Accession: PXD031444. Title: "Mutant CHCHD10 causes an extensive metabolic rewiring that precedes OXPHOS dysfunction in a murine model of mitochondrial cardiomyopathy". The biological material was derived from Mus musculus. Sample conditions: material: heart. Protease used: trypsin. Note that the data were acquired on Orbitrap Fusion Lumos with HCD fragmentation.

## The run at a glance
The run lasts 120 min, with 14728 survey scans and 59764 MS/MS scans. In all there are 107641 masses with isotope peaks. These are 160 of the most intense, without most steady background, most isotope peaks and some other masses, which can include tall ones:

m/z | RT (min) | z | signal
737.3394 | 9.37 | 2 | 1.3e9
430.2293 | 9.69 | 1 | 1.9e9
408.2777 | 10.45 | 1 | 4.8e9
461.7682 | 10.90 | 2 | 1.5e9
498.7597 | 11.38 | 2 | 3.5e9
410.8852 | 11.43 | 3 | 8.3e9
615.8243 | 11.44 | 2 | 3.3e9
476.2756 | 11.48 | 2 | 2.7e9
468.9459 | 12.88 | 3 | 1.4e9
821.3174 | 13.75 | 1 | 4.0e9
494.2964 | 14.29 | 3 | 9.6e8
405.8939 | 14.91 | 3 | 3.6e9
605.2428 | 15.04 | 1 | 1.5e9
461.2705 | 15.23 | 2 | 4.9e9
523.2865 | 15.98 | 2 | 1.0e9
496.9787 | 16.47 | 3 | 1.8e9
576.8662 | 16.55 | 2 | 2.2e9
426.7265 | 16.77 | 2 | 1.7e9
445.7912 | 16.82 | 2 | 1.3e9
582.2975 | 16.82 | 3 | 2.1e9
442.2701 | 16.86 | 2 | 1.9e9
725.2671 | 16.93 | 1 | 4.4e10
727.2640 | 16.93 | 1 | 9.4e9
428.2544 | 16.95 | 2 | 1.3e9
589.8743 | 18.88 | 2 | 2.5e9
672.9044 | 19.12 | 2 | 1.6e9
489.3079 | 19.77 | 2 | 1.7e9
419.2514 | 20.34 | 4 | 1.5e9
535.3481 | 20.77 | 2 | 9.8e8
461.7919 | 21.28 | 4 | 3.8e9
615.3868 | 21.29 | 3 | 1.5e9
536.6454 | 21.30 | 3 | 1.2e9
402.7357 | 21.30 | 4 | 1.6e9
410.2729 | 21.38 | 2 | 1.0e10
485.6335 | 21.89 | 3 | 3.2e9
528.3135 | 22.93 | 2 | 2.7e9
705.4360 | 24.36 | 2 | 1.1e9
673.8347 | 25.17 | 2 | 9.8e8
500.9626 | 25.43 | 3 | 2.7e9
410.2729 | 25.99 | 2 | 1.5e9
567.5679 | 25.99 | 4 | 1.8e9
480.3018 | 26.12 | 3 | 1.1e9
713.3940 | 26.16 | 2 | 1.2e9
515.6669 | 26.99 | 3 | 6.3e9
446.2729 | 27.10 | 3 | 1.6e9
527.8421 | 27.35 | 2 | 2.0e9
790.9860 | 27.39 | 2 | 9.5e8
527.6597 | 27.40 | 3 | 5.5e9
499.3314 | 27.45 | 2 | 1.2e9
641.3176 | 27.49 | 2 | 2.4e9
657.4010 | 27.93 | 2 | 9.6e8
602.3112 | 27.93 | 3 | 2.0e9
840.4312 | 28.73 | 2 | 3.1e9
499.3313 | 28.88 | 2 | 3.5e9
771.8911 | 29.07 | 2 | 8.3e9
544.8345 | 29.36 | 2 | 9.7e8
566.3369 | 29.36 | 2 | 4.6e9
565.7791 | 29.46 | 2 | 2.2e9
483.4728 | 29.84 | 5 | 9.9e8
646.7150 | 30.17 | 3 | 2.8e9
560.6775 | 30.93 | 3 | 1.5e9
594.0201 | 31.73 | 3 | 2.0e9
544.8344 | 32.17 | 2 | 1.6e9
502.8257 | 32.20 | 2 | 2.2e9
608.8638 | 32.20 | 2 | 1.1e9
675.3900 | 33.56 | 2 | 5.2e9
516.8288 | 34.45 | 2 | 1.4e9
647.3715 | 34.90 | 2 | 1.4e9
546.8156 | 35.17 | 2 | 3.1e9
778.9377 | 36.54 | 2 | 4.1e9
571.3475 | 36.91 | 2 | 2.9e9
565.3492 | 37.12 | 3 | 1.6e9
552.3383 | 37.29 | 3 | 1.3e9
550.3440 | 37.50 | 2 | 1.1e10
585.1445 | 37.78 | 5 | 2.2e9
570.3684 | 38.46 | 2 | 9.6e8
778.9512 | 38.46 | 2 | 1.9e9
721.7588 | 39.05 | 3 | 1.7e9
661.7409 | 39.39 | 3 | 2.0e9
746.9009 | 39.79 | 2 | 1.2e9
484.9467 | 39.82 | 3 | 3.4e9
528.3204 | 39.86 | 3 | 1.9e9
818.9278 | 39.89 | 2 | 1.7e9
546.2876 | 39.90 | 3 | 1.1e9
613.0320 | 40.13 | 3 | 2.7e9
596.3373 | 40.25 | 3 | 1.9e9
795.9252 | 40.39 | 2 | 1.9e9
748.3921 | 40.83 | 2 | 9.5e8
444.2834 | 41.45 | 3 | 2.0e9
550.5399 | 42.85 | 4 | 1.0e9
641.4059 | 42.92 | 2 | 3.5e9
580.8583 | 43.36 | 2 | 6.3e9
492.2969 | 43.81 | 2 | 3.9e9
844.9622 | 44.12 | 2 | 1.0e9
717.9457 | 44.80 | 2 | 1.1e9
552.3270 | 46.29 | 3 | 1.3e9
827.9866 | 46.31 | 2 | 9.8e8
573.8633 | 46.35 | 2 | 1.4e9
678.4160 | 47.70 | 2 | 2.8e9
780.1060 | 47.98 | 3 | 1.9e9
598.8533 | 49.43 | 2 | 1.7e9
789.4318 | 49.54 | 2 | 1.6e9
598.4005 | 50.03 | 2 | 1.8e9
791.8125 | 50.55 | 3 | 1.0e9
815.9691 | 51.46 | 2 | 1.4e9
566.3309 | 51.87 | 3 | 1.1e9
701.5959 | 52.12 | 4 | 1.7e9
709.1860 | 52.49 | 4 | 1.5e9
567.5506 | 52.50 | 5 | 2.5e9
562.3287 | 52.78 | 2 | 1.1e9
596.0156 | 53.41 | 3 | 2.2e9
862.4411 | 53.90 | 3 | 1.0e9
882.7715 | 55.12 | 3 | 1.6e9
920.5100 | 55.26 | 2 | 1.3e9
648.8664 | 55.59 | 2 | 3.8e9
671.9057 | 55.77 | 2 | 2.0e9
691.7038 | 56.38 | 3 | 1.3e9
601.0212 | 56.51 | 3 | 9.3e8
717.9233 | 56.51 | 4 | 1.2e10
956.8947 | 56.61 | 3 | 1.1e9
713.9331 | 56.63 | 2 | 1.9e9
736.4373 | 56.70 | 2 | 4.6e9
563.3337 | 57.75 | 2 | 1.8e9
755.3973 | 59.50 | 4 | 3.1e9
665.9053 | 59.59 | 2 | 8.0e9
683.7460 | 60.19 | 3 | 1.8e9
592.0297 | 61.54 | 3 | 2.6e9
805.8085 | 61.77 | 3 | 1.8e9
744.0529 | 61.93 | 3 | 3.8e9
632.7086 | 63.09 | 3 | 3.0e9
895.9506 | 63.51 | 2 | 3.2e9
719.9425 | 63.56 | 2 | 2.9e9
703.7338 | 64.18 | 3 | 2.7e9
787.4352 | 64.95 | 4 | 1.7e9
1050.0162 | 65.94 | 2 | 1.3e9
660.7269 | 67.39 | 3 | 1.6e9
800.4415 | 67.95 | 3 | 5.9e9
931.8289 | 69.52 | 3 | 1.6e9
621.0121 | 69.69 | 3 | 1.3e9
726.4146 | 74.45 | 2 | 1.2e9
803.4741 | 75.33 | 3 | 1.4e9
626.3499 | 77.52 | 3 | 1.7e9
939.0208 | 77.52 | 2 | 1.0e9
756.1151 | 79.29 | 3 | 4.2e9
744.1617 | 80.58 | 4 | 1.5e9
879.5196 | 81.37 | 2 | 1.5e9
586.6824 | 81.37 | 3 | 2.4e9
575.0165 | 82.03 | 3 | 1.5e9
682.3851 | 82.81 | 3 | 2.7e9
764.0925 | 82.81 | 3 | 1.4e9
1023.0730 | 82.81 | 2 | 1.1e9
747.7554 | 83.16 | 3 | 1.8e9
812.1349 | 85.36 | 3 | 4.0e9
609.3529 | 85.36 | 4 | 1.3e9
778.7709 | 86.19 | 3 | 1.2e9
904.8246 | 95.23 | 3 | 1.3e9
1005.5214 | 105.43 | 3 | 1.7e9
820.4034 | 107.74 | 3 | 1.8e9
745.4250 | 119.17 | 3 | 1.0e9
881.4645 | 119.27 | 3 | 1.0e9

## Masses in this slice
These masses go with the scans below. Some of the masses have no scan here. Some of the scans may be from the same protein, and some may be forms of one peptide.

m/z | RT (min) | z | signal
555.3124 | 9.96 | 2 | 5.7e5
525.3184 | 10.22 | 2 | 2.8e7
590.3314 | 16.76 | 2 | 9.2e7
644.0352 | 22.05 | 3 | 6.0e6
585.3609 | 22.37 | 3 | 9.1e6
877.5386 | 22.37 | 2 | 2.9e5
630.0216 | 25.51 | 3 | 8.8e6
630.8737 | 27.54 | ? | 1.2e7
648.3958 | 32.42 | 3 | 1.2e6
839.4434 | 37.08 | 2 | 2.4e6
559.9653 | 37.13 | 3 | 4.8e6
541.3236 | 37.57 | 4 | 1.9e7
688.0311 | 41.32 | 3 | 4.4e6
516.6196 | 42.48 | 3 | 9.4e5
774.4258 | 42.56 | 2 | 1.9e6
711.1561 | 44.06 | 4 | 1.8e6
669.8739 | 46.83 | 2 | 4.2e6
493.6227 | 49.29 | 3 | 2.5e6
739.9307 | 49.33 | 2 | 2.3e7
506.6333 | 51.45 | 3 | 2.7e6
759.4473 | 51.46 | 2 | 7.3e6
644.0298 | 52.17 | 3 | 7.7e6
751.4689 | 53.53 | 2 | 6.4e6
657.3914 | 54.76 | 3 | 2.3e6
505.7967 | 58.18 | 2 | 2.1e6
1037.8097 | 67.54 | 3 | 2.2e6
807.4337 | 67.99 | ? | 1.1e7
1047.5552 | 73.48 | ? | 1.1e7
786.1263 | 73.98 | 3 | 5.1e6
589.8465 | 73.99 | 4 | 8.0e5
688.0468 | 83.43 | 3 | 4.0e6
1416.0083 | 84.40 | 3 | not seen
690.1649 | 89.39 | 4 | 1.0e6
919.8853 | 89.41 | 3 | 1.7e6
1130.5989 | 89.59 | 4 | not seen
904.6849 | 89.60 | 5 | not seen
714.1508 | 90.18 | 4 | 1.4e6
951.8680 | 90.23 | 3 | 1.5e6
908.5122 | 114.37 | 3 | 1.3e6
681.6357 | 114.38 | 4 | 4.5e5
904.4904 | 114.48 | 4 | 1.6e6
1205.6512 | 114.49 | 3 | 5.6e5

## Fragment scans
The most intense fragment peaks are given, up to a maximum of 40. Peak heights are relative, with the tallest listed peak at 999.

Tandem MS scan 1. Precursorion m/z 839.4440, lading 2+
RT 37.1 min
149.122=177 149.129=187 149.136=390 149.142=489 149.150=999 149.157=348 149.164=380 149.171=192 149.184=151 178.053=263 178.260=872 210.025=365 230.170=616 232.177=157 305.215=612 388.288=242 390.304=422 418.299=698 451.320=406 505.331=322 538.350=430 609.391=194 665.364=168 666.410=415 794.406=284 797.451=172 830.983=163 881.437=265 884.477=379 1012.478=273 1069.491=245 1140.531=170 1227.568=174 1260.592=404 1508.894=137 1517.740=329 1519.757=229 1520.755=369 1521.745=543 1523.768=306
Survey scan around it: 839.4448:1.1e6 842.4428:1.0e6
Candidates, best first:
- [+304.2071]-ISC[+57.0215]ESMGASK[+304.2071]	near certain
Labelled peaks: 305.22 = cleaved tag, 390.30 = a1, 418.30 = b1, 451.32 = y1, 505.33 = b2, 538.35 = y2, 609.39 = y3, 665.36 = b3, 666.41 = y4, 794.41 = b4, 797.45 = y5, 881.44 = b5, 884.48 = y6, 1012.48 = b6, 1069.49 = b7, 1140.53 = b8, 1227.57 = b9, 1260.59 = y9

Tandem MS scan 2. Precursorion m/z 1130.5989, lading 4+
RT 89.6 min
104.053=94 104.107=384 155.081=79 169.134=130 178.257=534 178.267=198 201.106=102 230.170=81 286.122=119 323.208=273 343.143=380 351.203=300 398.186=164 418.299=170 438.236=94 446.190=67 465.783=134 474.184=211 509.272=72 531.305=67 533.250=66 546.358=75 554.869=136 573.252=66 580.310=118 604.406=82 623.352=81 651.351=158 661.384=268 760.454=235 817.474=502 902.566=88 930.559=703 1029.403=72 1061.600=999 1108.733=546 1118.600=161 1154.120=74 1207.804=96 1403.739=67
Candidates, best first:
- [+304.2071]-IQDVGLMPMGGMVPGPVSAAAPASEAAEEEDVPK[+304.2071]QK[+304.2071]	very likely
Labelled peaks: 104.05 = Imm-M, 155.08 = PG internal, 286.12 = PMG internal, 343.14 = PMGG internal, 351.20 = VPGP internal, 418.30 = b1, 438.24 = PGPVS internal, 474.18 = PMGGM internal, 509.27 = PGPVSA internal, 546.36 = b2, 554.87 = y4^2, 573.25 = PMGGMV internal, 604.41 = y5^2, 661.38 = b3, 760.45 = b4, 817.47 = b5, 902.57 = a6, 930.56 = b6, 1061.60 = b7, 1108.73 = y4, 1118.60 = y15^2, 1154.12 = y16^2, 1207.80 = y5, 1403.74 = b11

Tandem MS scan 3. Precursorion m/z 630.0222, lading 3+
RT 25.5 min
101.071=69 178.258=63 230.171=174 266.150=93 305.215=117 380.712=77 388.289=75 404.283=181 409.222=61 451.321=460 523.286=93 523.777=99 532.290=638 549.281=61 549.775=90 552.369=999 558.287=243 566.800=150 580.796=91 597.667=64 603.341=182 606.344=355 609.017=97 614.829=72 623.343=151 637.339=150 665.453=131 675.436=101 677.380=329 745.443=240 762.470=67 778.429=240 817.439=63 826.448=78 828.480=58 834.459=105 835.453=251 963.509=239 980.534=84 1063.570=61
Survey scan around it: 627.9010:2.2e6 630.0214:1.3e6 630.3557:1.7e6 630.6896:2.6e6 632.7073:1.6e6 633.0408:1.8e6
Candidates, best first: not identified

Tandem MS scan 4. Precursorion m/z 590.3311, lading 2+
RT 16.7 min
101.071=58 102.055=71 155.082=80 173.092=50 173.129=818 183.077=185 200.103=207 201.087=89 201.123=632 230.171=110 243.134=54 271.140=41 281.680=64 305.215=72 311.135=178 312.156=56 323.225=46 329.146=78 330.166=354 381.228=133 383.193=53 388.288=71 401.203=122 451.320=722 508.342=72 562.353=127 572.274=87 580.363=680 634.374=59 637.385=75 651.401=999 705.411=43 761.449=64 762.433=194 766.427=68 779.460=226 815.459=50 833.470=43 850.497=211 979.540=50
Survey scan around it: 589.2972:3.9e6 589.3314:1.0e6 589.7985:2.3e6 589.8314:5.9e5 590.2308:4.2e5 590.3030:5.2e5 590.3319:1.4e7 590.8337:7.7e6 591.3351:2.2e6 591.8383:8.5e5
Candidates, best first:
- [+42.0106]-SLSAGPSSK[+304.2071]	likely
- [+42.0106]-SLASGPSSK[+304.2071]	long shot
These differ by one swap of neighbours.
Labelled peaks under the best match: 102.06 = a1, 243.13 = b2, 305.22 = cleaved tag, 312.16 = b3-18, 329.15 = GPSS internal, 330.17 = b3, 381.23 = y5-18^2, 383.19 = b4-18, 401.20 = b4, 451.32 = y1, 705.41 = y4-17, 761.45 = y5-18, 762.43 = y5-17, 779.46 = y5, 833.47 = y6-17, 850.50 = y6

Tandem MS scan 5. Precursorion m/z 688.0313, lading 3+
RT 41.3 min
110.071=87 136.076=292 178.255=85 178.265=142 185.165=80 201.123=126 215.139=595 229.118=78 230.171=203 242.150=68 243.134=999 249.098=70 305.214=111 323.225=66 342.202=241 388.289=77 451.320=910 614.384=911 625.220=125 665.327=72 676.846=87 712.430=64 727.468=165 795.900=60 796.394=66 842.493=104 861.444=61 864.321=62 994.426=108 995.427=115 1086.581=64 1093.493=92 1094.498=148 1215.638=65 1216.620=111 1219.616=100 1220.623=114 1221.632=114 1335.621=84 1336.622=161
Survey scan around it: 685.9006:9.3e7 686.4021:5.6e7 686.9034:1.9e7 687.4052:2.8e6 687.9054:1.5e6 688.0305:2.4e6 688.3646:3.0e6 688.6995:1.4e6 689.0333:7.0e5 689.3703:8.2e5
Candidates, best first:
- IEVLQQHENEDIYK[+304.2071]	very likely
Labelled peaks: 110.07 = Imm-H, 136.08 = Imm-Y, 201.12 = EV-28 internal, 215.14 = a2, 229.12 = EV internal, 242.15 = LQ internal, 243.13 = b2, 305.21 = cleaved tag, 342.20 = b3, 451.32 = y1, 614.38 = y2, 727.47 = y3, 842.49 = y4, 1335.62 = b11

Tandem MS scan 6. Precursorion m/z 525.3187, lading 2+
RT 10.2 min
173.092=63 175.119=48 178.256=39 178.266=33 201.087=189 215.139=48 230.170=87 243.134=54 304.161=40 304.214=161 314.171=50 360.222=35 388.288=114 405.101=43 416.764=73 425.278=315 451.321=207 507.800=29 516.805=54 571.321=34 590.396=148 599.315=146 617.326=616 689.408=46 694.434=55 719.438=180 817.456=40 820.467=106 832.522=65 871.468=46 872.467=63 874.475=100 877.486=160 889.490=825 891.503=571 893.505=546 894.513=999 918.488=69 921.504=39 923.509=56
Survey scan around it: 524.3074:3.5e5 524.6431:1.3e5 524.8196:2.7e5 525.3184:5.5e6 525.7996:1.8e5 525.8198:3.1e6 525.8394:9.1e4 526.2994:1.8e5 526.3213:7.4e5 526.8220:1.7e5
Candidates, best first: not identified

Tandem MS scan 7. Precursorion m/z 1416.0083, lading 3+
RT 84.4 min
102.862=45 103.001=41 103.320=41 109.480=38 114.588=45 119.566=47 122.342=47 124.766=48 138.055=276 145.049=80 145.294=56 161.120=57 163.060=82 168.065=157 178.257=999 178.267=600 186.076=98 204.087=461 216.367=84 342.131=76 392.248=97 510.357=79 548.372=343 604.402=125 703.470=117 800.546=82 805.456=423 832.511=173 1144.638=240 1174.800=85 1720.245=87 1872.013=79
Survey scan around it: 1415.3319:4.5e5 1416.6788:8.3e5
Candidates, best first: no reliable match

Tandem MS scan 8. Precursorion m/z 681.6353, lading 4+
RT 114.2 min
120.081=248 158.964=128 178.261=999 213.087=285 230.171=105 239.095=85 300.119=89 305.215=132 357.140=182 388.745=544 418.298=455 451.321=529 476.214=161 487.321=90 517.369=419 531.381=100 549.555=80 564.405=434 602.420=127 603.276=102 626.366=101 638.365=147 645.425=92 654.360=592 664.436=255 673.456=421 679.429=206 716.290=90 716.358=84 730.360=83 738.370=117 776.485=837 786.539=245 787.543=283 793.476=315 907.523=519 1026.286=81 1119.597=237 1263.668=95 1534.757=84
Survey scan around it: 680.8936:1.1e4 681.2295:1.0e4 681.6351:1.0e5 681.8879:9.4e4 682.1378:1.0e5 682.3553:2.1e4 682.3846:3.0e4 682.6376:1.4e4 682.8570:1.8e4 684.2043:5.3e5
Candidates, best first:
- [+304.2071]-IVFENPDPSDGFVLIPDLK[+304.2071]	near certain
Labelled peaks: 120.08 = Imm-F, 213.09 = PD internal, 300.12 = DPS internal, 305.22 = cleaved tag, 357.14 = PSDG internal, 388.75 = y4^2, 418.30 = b1, 451.32 = y1, 517.37 = b2, 564.41 = y2, 603.28 = PSDGFV internal, 664.44 = b3, 679.43 = y3, 776.49 = y4, 793.48 = b4, 907.52 = b5, 1119.60 = b7

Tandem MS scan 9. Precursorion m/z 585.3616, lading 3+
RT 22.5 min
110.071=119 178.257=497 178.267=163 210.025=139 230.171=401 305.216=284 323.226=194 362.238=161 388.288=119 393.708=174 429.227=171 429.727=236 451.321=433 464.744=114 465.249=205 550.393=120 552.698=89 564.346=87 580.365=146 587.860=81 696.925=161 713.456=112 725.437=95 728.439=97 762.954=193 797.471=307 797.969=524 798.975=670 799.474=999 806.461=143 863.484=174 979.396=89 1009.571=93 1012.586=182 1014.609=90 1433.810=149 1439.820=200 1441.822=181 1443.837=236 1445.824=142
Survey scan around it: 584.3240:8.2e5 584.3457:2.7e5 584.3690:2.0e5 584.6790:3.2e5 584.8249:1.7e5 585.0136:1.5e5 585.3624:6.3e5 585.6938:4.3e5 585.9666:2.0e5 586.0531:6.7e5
Candidates, best first:
- [+304.2071]-GPK[+304.2071]GPEEK[+304.2071]	very likely
Labelled peaks: 305.22 = cleaved tag, 362.24 = b1, 451.32 = y1, 580.37 = y2, 587.86 = b6^2, 696.93 = y7^2, 806.46 = y4, 863.48 = y5

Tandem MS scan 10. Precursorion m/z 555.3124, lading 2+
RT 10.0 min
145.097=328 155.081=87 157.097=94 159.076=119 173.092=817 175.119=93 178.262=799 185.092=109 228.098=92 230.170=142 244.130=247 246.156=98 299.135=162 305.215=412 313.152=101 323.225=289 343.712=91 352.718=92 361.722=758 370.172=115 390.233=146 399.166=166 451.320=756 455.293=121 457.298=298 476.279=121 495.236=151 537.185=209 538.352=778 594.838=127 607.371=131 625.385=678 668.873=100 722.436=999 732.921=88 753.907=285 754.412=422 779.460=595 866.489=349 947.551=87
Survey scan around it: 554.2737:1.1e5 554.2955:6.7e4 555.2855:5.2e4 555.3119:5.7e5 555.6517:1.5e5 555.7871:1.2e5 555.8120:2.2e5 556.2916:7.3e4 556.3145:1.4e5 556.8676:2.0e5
Candidates, best first:
- TAASGPSSK[+304.2071]	near certain
Labelled peaks: 145.10 = a2, 155.08 = b2-18, 157.10 = PS-28 internal, 159.08 = AS internal, 173.09 = b2, 185.09 = PS internal, 244.13 = b3, 305.22 = cleaved tag, 313.15 = b4-18, 352.72 = y4-18^2, 361.72 = y4^2, 370.17 = b5-18, 390.23 = y5^2, 451.32 = y1, 538.35 = y2, 607.37 = y3-18, 625.39 = y3, 722.44 = y4, 779.46 = y5, 866.49 = y6

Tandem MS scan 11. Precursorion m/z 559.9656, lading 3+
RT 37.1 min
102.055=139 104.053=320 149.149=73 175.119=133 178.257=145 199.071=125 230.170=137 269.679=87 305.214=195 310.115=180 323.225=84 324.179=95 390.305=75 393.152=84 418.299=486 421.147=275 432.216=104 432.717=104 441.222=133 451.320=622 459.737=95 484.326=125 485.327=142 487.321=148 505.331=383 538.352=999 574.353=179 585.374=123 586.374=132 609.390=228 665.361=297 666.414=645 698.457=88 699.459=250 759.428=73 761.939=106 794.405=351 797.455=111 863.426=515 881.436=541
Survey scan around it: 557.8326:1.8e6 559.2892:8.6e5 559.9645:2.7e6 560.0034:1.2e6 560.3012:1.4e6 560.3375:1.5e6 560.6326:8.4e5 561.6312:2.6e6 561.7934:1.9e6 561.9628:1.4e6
Same neutral mass as scan 1, in a different charge state and at about the same time. The peaks in common include scan 1's b3, b4, b5, y1, y2, y3, y4 and y5.
Candidates, best first:
- [+304.2071]-ISC[+57.0215]ESMGASK[+304.2071]	near certain
Labelled peaks: 102.06 = Imm-E, 104.05 = Imm-M, 269.68 = y2^2, 305.21 = cleaved tag, 390.31 = a1, 418.30 = b1, 451.32 = y1, 487.32 = b2-18, 505.33 = b2, 538.35 = y2, 609.39 = y3, 665.36 = b3, 666.41 = y4, 794.41 = b4, 797.46 = y5, 863.43 = b5-18, 881.44 = b5

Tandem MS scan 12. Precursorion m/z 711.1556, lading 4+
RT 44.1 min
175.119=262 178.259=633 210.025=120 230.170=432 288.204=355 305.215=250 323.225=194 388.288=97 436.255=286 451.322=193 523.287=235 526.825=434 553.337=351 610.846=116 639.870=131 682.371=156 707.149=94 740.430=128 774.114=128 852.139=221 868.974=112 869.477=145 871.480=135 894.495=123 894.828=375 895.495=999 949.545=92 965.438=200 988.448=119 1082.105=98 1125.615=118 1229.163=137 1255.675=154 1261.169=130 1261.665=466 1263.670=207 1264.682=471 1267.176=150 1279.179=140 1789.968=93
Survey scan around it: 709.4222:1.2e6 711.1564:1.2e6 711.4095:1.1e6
Candidates, best first:
- [+304.2071]-MSPK[+304.2071]PELTEDQK[+304.2071]QEIR	near certain
Labelled peaks: 175.12 = y1, 288.20 = y2, 305.22 = cleaved tag, 436.26 = b1, 523.29 = b2, 526.83 = b4^2, 553.34 = y6^2, 610.85 = y7^2, 639.87 = b6^2, 852.14 = b14^3, 868.97 = b10^2, 869.48 = b10^2 13C, 1789.97 = y12

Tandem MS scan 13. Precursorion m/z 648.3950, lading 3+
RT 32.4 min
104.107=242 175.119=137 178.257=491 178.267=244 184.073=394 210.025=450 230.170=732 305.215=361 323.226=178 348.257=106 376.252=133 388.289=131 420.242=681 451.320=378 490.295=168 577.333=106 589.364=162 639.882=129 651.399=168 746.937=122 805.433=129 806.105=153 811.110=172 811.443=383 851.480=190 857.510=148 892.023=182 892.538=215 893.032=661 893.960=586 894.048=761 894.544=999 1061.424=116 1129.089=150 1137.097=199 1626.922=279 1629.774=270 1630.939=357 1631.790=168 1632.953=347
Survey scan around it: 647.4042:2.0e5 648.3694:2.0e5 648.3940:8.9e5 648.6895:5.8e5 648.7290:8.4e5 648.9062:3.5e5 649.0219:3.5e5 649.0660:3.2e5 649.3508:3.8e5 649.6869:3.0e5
Candidates, best first:
- [+304.2071]-ANVAK[+304.2071]AEAEK[+304.2071]	very likely
Labelled peaks: 305.22 = cleaved tag, 348.26 = a1, 376.25 = b1, 451.32 = y1, 490.30 = b2, 589.36 = b3, 651.40 = y3, 746.94 = b9^2, 851.48 = y5

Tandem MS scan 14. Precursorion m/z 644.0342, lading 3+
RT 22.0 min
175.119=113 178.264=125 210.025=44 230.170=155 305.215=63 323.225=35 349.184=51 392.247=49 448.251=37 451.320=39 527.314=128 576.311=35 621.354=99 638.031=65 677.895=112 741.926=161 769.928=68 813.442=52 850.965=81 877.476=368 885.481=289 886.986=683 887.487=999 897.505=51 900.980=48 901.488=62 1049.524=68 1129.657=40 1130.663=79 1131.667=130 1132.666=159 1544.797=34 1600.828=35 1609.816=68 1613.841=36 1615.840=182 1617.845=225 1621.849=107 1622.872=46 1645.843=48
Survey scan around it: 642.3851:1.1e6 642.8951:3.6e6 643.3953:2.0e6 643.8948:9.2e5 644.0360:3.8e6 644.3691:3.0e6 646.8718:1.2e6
Candidates, best first:
- [+304.2071]-SGK[+304.2071]GDSTLQVSSR	near certain
Labelled peaks: 175.12 = y1, 305.22 = cleaved tag, 349.18 = y3, 392.25 = b1, 448.25 = y4, 527.31 = b5^2, 576.31 = y5, 621.35 = b7^2, 638.03 = p-18^3, 677.90 = b8^2, 741.93 = b9^2, 769.93 = y12^2, 877.48 = y8, 1049.52 = y10

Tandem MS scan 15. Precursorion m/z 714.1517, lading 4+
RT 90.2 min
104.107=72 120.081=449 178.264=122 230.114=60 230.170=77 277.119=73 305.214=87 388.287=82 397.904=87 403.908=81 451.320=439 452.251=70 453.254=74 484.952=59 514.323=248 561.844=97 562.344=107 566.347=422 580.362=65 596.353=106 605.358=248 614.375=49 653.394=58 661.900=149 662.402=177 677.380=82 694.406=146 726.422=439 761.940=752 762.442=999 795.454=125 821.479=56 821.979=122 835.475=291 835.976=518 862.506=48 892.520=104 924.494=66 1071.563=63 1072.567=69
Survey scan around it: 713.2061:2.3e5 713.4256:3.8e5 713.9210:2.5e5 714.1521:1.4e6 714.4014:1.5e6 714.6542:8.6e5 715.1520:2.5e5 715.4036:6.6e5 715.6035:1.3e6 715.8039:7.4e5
Candidates, best first:
- [+304.2071]-EK[+304.2071]AANSLEAFIFETQDK[+304.2071]	near certain
Labelled peaks: 120.08 = Imm-F, 230.11 = TQ internal, 277.12 = FE internal, 305.21 = cleaved tag, 451.32 = y1, 561.84 = b5^2, 562.34 = b5^2 13C, 566.35 = y2, 596.35 = b6-18^2, 605.36 = b6^2, 661.90 = b7^2, 662.40 = b7^2 13C, 677.38 = y3-17, 694.41 = y3, 726.42 = b8^2, 761.94 = b9^2, 762.44 = b9^2 13C, 795.45 = y4, 835.48 = b10^2, 835.98 = b10^2 13C, 924.49 = y5, 1071.56 = y6, 1072.57 = y6 13C

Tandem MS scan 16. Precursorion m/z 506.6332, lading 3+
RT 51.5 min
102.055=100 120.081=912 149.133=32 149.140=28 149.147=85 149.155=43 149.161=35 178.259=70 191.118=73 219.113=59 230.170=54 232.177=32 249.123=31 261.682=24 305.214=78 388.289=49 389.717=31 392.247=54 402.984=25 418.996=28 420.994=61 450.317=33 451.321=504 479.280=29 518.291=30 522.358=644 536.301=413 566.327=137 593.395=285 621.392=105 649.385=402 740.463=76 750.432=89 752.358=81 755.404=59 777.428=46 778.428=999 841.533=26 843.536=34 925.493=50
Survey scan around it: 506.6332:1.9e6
Candidates, best first:
- [+304.2071]-SSGLEFAAK[+304.2071]	near certain
Labelled peaks: 102.06 = Imm-E, 120.08 = Imm-F, 191.12 = FA-28 internal, 219.11 = FA internal, 261.68 = y2^2, 305.21 = cleaved tag, 392.25 = b1, 451.32 = y1, 479.28 = b2, 518.29 = b3-18, 522.36 = y2, 536.30 = b3, 593.40 = y3, 621.39 = a4, 649.39 = b4, 740.46 = y4, 750.43 = a5, 778.43 = b5, 925.49 = b6

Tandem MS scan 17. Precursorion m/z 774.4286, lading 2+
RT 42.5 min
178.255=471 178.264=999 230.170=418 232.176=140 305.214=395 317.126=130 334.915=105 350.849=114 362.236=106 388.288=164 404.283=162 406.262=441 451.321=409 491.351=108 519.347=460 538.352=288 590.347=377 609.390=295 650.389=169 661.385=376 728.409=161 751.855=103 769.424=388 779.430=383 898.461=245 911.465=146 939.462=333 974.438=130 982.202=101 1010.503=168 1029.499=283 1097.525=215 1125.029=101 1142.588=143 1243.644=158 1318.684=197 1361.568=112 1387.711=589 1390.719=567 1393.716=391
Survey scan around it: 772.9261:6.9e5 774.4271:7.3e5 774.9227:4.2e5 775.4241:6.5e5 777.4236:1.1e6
Candidates, best first:
- [+304.2071]-TLMEC[+57.0215]ASK[+304.2071]	near certain
Labelled peaks: 305.21 = cleaved tag, 406.26 = b1, 451.32 = y1, 491.35 = a2, 519.35 = b2, 538.35 = y2, 609.39 = y3, 650.39 = b3, 769.42 = y4, 779.43 = b4, 898.46 = y5, 911.47 = a5, 939.46 = b5, 1010.50 = b6, 1029.50 = y6, 1097.53 = b7, 1142.59 = y7

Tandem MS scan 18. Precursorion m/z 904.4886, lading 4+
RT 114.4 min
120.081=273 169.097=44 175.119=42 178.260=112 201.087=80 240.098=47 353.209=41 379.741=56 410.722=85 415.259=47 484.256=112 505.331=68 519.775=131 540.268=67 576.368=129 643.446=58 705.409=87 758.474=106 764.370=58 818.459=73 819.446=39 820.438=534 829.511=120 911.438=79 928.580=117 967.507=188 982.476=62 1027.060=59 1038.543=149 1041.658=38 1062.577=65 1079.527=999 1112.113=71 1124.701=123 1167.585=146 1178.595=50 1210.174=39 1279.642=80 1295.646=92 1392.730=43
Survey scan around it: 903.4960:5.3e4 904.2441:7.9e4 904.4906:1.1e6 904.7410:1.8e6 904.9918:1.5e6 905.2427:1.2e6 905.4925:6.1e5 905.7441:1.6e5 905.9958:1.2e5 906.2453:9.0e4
Candidates, best first:
- [+304.2071]-SLAEDFAEQPIK[+304.2071]DAVITVPAFFNQAER	near certain
Labelled peaks: 120.08 = Imm-F, 169.10 = PA internal, 175.12 = y1, 201.09 = AE internal, 505.33 = b2, 540.27 = y9^2, 576.37 = b3, 643.45 = PIK[+304.2071] internal, 705.41 = b4, 758.47 = PIK[+304.2071]D internal, 764.37 = y6, 820.44 = b5, 829.51 = PIK[+304.2071]DA internal, 911.44 = y7, 928.58 = PIK[+304.2071]DAV internal, 967.51 = b6, 982.48 = y8, 1027.06 = b13^2, 1038.54 = b7, 1062.58 = b14^2, 1079.53 = y9, 1112.11 = b15^2, 1167.59 = b8, 1178.60 = y10, 1210.17 = b17-18^2, 1279.64 = y11, 1295.65 = b9, 1392.73 = y12

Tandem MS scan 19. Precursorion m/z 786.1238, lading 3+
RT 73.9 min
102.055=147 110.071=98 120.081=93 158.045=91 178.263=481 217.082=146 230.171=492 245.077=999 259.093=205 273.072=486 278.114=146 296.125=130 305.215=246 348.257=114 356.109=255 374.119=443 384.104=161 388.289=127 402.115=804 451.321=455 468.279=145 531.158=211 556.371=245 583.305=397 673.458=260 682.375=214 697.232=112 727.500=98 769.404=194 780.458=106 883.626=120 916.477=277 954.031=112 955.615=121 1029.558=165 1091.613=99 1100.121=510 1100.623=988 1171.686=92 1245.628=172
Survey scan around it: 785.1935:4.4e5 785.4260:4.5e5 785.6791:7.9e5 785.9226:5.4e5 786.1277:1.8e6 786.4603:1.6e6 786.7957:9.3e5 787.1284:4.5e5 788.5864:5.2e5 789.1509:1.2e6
Candidates, best first:
- [+304.2071]-YDVSFITDEVK[+304.2071]K[+304.2071]	near certain
Labelled peaks: 102.06 = Imm-E, 120.08 = Imm-F, 305.22 = cleaved tag, 451.32 = y1, 468.28 = b1, 556.37 = y4^2, 583.31 = b2, 682.38 = b3, 769.40 = b4, 883.63 = y2, 916.48 = b5, 1029.56 = b6, 1245.63 = b8

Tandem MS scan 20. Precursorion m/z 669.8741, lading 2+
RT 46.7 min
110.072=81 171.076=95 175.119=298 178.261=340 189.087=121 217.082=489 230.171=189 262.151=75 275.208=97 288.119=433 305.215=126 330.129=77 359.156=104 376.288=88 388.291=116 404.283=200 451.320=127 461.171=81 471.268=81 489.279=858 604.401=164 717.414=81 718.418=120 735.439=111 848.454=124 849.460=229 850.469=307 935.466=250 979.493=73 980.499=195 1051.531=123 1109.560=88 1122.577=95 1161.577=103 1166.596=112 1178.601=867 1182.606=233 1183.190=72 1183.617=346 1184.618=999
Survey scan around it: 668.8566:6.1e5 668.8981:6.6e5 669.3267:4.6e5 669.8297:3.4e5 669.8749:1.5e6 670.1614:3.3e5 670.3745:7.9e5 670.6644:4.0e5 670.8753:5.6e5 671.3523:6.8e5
Candidates, best first:
- [+304.2071]-VSLMDQSVR	near certain
Labelled peaks: 175.12 = y1, 305.22 = cleaved tag, 376.29 = a1, 404.28 = b1, 471.27 = y4-18, 489.28 = y4, 604.40 = b3, 735.44 = b4, 850.47 = b5, 935.47 = y8

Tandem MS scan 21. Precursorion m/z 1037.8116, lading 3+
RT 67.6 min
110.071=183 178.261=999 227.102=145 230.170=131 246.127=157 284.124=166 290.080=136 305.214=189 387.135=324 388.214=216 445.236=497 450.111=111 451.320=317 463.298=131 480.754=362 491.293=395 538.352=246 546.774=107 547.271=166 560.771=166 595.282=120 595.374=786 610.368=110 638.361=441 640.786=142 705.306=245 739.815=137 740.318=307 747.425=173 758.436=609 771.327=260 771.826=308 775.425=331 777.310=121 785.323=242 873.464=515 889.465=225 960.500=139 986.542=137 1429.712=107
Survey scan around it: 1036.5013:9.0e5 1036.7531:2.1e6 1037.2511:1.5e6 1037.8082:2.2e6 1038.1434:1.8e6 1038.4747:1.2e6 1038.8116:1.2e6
Candidates, best first:
- [+304.2071]-WFHNAC[+57.0215]C[+57.0215]EC[+57.0215]IGPEC[+57.0215]IDYGSK[+304.2071]	near certain
Labelled peaks: 110.07 = Imm-H, 227.10 = PE internal, 284.12 = GPE internal, 290.08 = C[+57.0215]E internal, 305.21 = cleaved tag, 387.14 = PEC[+57.0215] internal, 388.21 = b3^2, 445.24 = b4^2, 450.11 = C[+57.0215]C[+57.0215]E internal, 451.32 = y1, 463.30 = a1, 480.75 = b5^2, 491.29 = b1, 538.35 = y2, 560.77 = b6^2, 595.37 = y3, 610.37 = a2, 638.36 = b2, 640.79 = b7^2, 705.31 = b8^2, 747.43 = a3, 758.44 = y4, 775.43 = b3, 785.32 = b9^2, 873.46 = y5, 889.47 = b4, 960.50 = b5, 986.54 = y6

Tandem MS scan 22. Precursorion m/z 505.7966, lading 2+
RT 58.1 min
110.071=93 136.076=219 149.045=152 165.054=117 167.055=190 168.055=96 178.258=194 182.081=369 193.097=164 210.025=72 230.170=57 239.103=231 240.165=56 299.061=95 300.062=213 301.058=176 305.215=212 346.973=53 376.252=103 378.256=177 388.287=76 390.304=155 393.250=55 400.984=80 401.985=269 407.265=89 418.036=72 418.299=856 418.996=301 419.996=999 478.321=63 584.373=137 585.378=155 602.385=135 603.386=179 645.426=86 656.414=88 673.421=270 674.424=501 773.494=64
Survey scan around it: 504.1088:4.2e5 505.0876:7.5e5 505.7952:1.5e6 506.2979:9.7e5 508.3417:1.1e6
Candidates, best first: no reliable match

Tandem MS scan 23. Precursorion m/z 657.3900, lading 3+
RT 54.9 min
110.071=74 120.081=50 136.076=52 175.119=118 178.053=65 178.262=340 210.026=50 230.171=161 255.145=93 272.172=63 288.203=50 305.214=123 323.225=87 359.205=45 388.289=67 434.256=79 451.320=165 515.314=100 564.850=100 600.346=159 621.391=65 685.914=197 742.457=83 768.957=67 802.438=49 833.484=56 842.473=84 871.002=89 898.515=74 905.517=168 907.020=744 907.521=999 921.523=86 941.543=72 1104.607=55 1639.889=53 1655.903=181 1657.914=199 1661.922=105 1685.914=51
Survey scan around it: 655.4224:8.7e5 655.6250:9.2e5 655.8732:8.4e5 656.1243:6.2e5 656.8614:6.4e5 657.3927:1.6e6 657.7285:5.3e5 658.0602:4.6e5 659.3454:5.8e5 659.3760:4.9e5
Candidates, best first:
- [+304.2071]-EK[+304.2071]YVLELQSPR	near certain
Labelled peaks: 136.08 = Imm-Y, 175.12 = y1, 255.15 = y2-17, 272.17 = y2, 305.21 = cleaved tag, 359.21 = y3, 434.26 = b1, 515.31 = b3^2, 564.85 = b4^2, 600.35 = y5, 621.39 = b5^2, 685.91 = b6^2, 742.46 = b7^2, 768.96 = y10^2, 842.47 = y7, 941.54 = y8, 1104.61 = y9

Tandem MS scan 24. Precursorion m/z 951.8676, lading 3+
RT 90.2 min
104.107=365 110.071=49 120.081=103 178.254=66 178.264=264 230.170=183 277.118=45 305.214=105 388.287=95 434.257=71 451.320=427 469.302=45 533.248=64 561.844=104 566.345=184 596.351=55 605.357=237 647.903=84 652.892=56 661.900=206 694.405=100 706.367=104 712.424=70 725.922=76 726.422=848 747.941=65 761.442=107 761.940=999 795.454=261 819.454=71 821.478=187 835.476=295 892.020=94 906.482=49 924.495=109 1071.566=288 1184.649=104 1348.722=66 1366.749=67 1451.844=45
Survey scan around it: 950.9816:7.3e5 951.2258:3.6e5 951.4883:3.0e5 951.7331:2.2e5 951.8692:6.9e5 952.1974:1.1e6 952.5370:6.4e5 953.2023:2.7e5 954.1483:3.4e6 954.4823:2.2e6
The same neutral mass as scan 15, at another charge and at about the same time. Shared peaks include that scan's b9^2, b10^2, y1, y2, y3, y4, y5 and y6.
Candidates, best first:
- [+304.2071]-EK[+304.2071]AANSLEAFIFETQDK[+304.2071]	near certain
Labelled peaks: 120.08 = Imm-F, 277.12 = FE internal, 305.21 = cleaved tag, 434.26 = b1, 451.32 = y1, 469.30 = b3^2, 561.84 = b5^2, 566.35 = y2, 596.35 = b6-18^2, 605.36 = b6^2, 652.89 = b7-18^2, 661.90 = b7^2, 694.41 = y3, 726.42 = b8^2, 761.94 = b9^2, 795.45 = y4, 835.48 = b10^2, 892.02 = b11^2, 906.48 = y5-18, 924.50 = y5, 1071.57 = y6, 1184.65 = y7, 1451.84 = b8

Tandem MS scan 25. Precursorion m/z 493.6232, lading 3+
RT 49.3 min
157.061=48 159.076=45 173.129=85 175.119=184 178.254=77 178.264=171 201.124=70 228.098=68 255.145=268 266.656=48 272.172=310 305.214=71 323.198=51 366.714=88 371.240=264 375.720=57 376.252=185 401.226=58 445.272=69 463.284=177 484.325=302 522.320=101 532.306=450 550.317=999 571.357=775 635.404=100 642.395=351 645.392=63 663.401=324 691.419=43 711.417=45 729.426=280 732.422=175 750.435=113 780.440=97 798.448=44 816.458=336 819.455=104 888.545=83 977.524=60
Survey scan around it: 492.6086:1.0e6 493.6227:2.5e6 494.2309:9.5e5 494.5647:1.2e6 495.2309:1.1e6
Candidates, best first:
- [+304.2071]-ASSLSSASLVPR	near certain
Labelled peaks: 159.08 = SA internal, 173.13 = SL-28 internal, 175.12 = y1, 201.12 = SL internal, 255.15 = y2-17, 272.17 = y2, 305.21 = cleaved tag, 371.24 = y3, 376.25 = b1, 445.27 = b2-18, 463.28 = b2, 484.33 = y4, 522.32 = a3, 532.31 = b3-18, 550.32 = b3, 571.36 = y5, 635.40 = a4, 642.40 = y6, 645.39 = b4-18, 663.40 = b4, 711.42 = y7-18, 729.43 = y7, 732.42 = b5-18, 750.44 = b5, 798.45 = y8-18, 816.46 = y8, 819.46 = b6-18, 977.52 = b8-18

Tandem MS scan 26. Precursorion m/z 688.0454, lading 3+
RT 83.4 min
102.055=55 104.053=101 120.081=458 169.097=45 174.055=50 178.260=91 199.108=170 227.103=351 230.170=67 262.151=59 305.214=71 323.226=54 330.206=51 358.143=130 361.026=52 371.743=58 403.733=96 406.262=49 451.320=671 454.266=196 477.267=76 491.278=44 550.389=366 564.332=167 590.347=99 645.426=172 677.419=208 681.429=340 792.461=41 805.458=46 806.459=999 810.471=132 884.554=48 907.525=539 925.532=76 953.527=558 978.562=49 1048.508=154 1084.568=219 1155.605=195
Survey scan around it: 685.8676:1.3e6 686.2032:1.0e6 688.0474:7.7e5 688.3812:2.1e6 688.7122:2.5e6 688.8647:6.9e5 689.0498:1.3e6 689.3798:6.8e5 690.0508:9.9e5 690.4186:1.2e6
Candidates, best first:
- [+304.2071]-TGTLEFMAPEMVK[+304.2071]	near certain
Labelled peaks: 102.06 = Imm-E, 104.05 = Imm-M, 120.08 = Imm-F, 169.10 = AP internal, 199.11 = PE-28 internal, 227.10 = PE internal, 305.21 = cleaved tag, 358.14 = PEM internal, 406.26 = b1, 451.32 = y1, 454.27 = y5^2, 550.39 = y2, 564.33 = b3, 677.42 = b4, 681.43 = y3, 792.46 = y4-18, 806.46 = b5, 810.47 = y4, 907.53 = y5, 925.53 = a6, 953.53 = b6, 978.56 = y6, 1084.57 = b7, 1155.61 = b8

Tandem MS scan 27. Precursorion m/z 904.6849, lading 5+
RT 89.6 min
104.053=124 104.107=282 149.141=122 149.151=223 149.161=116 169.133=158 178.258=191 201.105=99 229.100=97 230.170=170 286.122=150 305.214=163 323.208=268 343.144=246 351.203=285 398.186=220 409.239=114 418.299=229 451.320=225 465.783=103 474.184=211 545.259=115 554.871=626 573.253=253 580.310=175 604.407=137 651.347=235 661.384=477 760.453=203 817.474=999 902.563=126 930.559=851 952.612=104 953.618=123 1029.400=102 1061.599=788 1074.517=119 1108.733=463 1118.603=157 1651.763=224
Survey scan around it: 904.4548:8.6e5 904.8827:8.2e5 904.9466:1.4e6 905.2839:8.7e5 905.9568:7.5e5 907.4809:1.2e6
Same neutral mass as scan 2, in a different charge state and at about the same time. Shared peaks include scan 2's b4, b5, b6, b7, y4, y4^2, y5^2 and y15^2.
Candidates, best first:
- [+304.2071]-IQDVGLMPMGGMVPGPVSAAAPASEAAEEEDVPK[+304.2071]QK[+304.2071]	very likely
Labelled peaks: 104.05 = Imm-M, 201.11 = MP-28 internal, 229.10 = MP internal, 286.12 = PMG internal, 305.21 = cleaved tag, 343.14 = PMGG internal, 351.20 = VPGP internal, 418.30 = b1, 451.32 = y1, 474.18 = PMGGM internal, 554.87 = y4^2, 573.25 = PMGGMV internal, 604.41 = y5^2, 661.38 = b3, 760.45 = b4, 817.47 = b5, 902.56 = a6, 930.56 = b6, 1061.60 = b7, 1108.73 = y4, 1118.60 = y15^2

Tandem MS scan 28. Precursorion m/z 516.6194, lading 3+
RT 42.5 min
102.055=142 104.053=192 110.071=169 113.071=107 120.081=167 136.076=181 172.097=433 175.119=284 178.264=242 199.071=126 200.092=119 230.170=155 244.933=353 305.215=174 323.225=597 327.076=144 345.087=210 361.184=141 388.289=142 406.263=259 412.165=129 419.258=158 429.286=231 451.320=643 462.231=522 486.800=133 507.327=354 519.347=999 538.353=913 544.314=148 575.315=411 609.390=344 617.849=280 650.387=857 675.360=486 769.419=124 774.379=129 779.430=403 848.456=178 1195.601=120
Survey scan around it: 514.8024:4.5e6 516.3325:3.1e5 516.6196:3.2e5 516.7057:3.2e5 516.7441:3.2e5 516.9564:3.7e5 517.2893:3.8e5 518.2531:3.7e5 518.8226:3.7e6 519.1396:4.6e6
The same neutral mass as scan 17, at another charge and at about the same time. Shared peaks include scan 17's b1, b2, b3, b4, y1, y2, y3 and y4.
Candidates, best first:
- [+304.2071]-TLMEC[+57.0215]ASK[+304.2071]	near certain
Labelled peaks: 102.06 = Imm-E, 104.05 = Imm-M, 305.22 = cleaved tag, 406.26 = b1, 451.32 = y1, 519.35 = b2, 538.35 = y2, 609.39 = y3, 650.39 = b3, 769.42 = y4, 779.43 = b4

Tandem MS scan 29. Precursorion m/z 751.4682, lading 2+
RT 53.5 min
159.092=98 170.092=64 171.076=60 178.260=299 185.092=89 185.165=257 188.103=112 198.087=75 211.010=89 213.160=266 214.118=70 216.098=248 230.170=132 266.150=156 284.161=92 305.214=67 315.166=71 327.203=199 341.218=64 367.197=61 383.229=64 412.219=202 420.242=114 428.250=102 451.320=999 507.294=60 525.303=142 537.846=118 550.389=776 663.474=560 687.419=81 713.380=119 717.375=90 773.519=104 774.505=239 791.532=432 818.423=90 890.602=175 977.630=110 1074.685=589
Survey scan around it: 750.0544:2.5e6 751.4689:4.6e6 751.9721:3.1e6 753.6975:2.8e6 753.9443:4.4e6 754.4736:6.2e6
Candidates, best first:
- LVNTPSVQLVK[+304.2071]	near certain
Labelled peaks: 185.09 = PS internal, 185.17 = a2, 188.10 = NT-28 internal, 198.09 = NT-18 internal, 213.16 = b2, 214.12 = VN internal, 216.10 = NT internal, 266.15 = PSV-18 internal, 284.16 = PSV internal, 305.21 = cleaved tag, 315.17 = VNT internal, 327.20 = b3, 341.22 = VQL internal, 412.22 = VNTP internal, 428.25 = b4, 451.32 = y1, 507.29 = b5-18, 525.30 = b5, 537.85 = y7^2, 550.39 = y2, 663.47 = y3, 773.52 = y4-18, 774.51 = y4-17, 791.53 = y4, 890.60 = y5, 977.63 = y6, 1074.69 = y7

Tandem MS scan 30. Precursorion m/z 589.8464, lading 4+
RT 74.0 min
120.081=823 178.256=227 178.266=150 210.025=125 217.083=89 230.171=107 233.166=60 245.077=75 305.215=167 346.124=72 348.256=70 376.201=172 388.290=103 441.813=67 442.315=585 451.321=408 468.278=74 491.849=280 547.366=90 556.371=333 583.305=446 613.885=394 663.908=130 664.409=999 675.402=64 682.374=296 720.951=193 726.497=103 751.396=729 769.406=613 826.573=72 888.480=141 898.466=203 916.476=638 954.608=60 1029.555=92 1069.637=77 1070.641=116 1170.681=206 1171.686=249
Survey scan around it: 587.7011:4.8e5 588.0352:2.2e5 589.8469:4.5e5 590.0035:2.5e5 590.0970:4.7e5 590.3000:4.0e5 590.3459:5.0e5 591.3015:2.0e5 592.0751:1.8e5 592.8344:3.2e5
Same neutral mass as scan 19, at another charge and at about the same time. Recurring here: that scan's b1, b2, b3, b4, b5, b6, y1 and y4^2.
Candidates, best first:
- [+304.2071]-YDVSFITDEVK[+304.2071]K[+304.2071]	near certain
Labelled peaks: 120.08 = Imm-F, 217.08 = TD internal, 245.08 = DE internal, 305.22 = cleaved tag, 346.12 = TDE internal, 442.32 = y2^2, 451.32 = y1, 468.28 = b1, 491.85 = y3^2, 547.37 = y4-18^2, 556.37 = y4^2, 583.31 = b2, 613.89 = y5^2, 664.41 = y6^2, 682.37 = b3, 720.95 = y7^2, 751.40 = b4-18, 769.41 = b4, 888.48 = a5, 898.47 = b5-18, 916.48 = b5, 1029.56 = b6

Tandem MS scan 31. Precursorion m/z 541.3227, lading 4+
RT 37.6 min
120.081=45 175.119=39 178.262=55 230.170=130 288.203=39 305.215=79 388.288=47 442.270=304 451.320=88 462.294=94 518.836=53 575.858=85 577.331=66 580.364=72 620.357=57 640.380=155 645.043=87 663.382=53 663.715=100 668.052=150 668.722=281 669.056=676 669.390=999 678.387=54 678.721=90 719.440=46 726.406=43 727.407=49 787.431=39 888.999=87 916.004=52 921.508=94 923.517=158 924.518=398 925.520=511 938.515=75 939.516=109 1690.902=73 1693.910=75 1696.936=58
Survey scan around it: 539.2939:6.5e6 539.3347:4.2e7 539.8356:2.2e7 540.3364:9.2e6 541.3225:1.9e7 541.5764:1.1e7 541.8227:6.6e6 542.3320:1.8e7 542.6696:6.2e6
Candidates, best first:
- [+304.2071]-GK[+304.2071]ELNEFREK[+304.2071]	near certain
Labelled peaks: 120.08 = Imm-F, 305.22 = cleaved tag, 442.27 = y4^2, 451.32 = y1, 462.29 = b3^2, 518.84 = b4^2, 575.86 = b5^2, 580.36 = y2, 620.36 = y7^2, 640.38 = b6^2, 719.44 = y3-17

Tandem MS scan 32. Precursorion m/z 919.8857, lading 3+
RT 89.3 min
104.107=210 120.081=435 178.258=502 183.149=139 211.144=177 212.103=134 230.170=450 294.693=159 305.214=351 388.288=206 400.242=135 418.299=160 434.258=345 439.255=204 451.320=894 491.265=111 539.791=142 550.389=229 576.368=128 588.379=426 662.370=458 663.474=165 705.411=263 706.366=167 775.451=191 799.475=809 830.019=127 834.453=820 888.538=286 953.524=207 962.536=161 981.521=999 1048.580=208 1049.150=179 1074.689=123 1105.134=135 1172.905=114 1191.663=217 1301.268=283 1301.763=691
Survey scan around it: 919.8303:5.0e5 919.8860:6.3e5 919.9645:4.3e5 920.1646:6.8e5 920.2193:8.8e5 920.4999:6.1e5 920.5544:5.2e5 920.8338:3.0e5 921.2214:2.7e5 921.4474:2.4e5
Relative to scan 29, the neutral mass is about 1255.71 Da heavier. Shared peaks include scan 29's y1, y2, y3 and y7.
Candidates, best first:
- [+304.2071]-EIDILPDRLVNTPSVQLVK[+304.2071]	near certain
Labelled peaks: 305.21 = cleaved tag, 434.26 = b1, 439.26 = DILP internal, 451.32 = y1, 550.39 = y2, 662.37 = b3, 663.47 = y3, 775.45 = b4, 888.54 = b5, 1074.69 = y7
Further peaks fit a co-eluting peptide: [+304.2071]-LGTEEFPLIDQTFYPNHK[+304.2071], charge 3, m/z 919.83; its peaks: 576.37 = b3, 588.38 = y2, 705.41 = b4, 799.48 = y4, 834.45 = b5, 962.54 = y5, 981.52 = b6, 1191.66 = b8

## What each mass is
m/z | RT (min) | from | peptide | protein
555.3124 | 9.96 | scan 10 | TAASGPSSK[+304.2071] | Speg
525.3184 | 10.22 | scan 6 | not assigned | -
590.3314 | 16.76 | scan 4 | [+42.0106]-SLSAGPSSK[+304.2071] (uncertain) | -
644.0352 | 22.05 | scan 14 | [+304.2071]-SGK[+304.2071]GDSTLQVSSR | Mtdh
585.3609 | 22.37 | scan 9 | [+304.2071]-GPK[+304.2071]GPEEK[+304.2071] | Hnrnpu
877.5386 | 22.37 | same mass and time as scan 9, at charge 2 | [+304.2071]-GPK[+304.2071]GPEEK[+304.2071] | Hnrnpu
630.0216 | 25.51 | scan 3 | not assigned | -
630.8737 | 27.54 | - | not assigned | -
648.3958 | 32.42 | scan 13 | [+304.2071]-ANVAK[+304.2071]AEAEK[+304.2071] | Mrpl12
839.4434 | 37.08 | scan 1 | [+304.2071]-ISC[+57.0215]ESMGASK[+304.2071] | Twsg1
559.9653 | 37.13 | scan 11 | [+304.2071]-ISC[+57.0215]ESMGASK[+304.2071] | Twsg1
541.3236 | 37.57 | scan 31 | [+304.2071]-GK[+304.2071]ELNEFREK[+304.2071] | Pfdn2
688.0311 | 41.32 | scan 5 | IEVLQQHENEDIYK[+304.2071] | Kpna3
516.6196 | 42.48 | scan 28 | [+304.2071]-TLMEC[+57.0215]ASK[+304.2071] | Trmt10c
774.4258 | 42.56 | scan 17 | [+304.2071]-TLMEC[+57.0215]ASK[+304.2071] | Trmt10c
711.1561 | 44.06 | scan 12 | [+304.2071]-MSPK[+304.2071]PELTEDQK[+304.2071]QEIR | Cetn2
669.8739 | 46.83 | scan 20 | [+304.2071]-VSLMDQSVR | Speg
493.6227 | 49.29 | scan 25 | [+304.2071]-ASSLSSASLVPR | Pdk4
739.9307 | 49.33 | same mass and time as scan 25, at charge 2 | [+304.2071]-ASSLSSASLVPR | Pdk4
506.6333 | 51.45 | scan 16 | [+304.2071]-SSGLEFAAK[+304.2071] | Speg
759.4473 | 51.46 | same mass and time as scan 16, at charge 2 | [+304.2071]-SSGLEFAAK[+304.2071] | Speg
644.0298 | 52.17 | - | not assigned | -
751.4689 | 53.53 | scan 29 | LVNTPSVQLVK[+304.2071] | Pdk4
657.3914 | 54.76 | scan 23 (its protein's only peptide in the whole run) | [+304.2071]-EK[+304.2071]YVLELQSPR | Pdlim7 (rests on one peptide)
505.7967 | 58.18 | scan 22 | not assigned | -
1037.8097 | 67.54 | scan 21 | [+304.2071]-WFHNAC[+57.0215]C[+57.0215]EC[+57.0215]IGPEC[+57.0215]IDYGSK[+304.2071] | Twsg1
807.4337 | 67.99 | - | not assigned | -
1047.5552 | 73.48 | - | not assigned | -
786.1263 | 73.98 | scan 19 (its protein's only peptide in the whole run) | [+304.2071]-YDVSFITDEVK[+304.2071]K[+304.2071] | Mttp (rests on one peptide)
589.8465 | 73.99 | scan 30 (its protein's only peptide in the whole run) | [+304.2071]-YDVSFITDEVK[+304.2071]K[+304.2071] | Mttp (rests on one peptide)
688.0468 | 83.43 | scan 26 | [+304.2071]-TGTLEFMAPEMVK[+304.2071] | Speg
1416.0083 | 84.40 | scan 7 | not assigned | -
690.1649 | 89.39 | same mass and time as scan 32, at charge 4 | [+304.2071]-EIDILPDRLVNTPSVQLVK[+304.2071] | Pdk4
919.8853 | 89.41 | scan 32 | [+304.2071]-EIDILPDRLVNTPSVQLVK[+304.2071] | Pdk4
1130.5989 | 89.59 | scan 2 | [+304.2071]-IQDVGLMPMGGMVPGPVSAAAPASEAAEEEDVPK[+304.2071]QK[+304.2071] | Mrpl12
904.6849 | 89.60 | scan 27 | [+304.2071]-IQDVGLMPMGGMVPGPVSAAAPASEAAEEEDVPK[+304.2071]QK[+304.2071] | Mrpl12
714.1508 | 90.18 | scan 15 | [+304.2071]-EK[+304.2071]AANSLEAFIFETQDK[+304.2071] | Hyou1
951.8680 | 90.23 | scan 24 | [+304.2071]-EK[+304.2071]AANSLEAFIFETQDK[+304.2071] | Hyou1
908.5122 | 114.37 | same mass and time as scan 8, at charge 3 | [+304.2071]-IVFENPDPSDGFVLIPDLK[+304.2071] | Dcps
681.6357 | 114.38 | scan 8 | [+304.2071]-IVFENPDPSDGFVLIPDLK[+304.2071] | Dcps
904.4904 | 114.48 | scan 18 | [+304.2071]-SLAEDFAEQPIK[+304.2071]DAVITVPAFFNQAER | Hyou1
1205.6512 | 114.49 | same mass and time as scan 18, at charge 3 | [+304.2071]-SLAEDFAEQPIK[+304.2071]DAVITVPAFFNQAER | Hyou1

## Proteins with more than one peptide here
- Scans 1, 11 and 21: 2 peptides of Twisted gastrulation protein homolog 1 (Twsg1, Q9EP52). These scans cover residues 182-191 and 194-213 of its 222 residues.
- Scans 2, 13 and 27: 2 peptides of Large ribosomal subunit protein bL12m (Mrpl12, Q9DB15). These scans cover residues 93-128 and 177-186 of its 201 residues.
- Scans 10, 16, 20 and 26: 4 peptides of Striated muscle-specific serine/threonine-protein kinase (Speg, Q62407). These scans cover residues 878-886, 1163-1171, 1627-1635 and 3117-3129 of its 3262 residues.
- Scans 15, 18 and 24: 2 peptides of Hypoxia up-regulated protein 1 (Hyou1, Q9JKR6). These scans cover residues 159-185 and 737-753 of its 999 residues.
- Scans 25, 29 and 32: 3 peptides of [Pyruvate dehydrogenase (acetyl-transferring)] kinase isozyme 4, mitochondrial (Pdk4, O70571). These scans cover residues 11-22 and 71-89 of its 412 residues.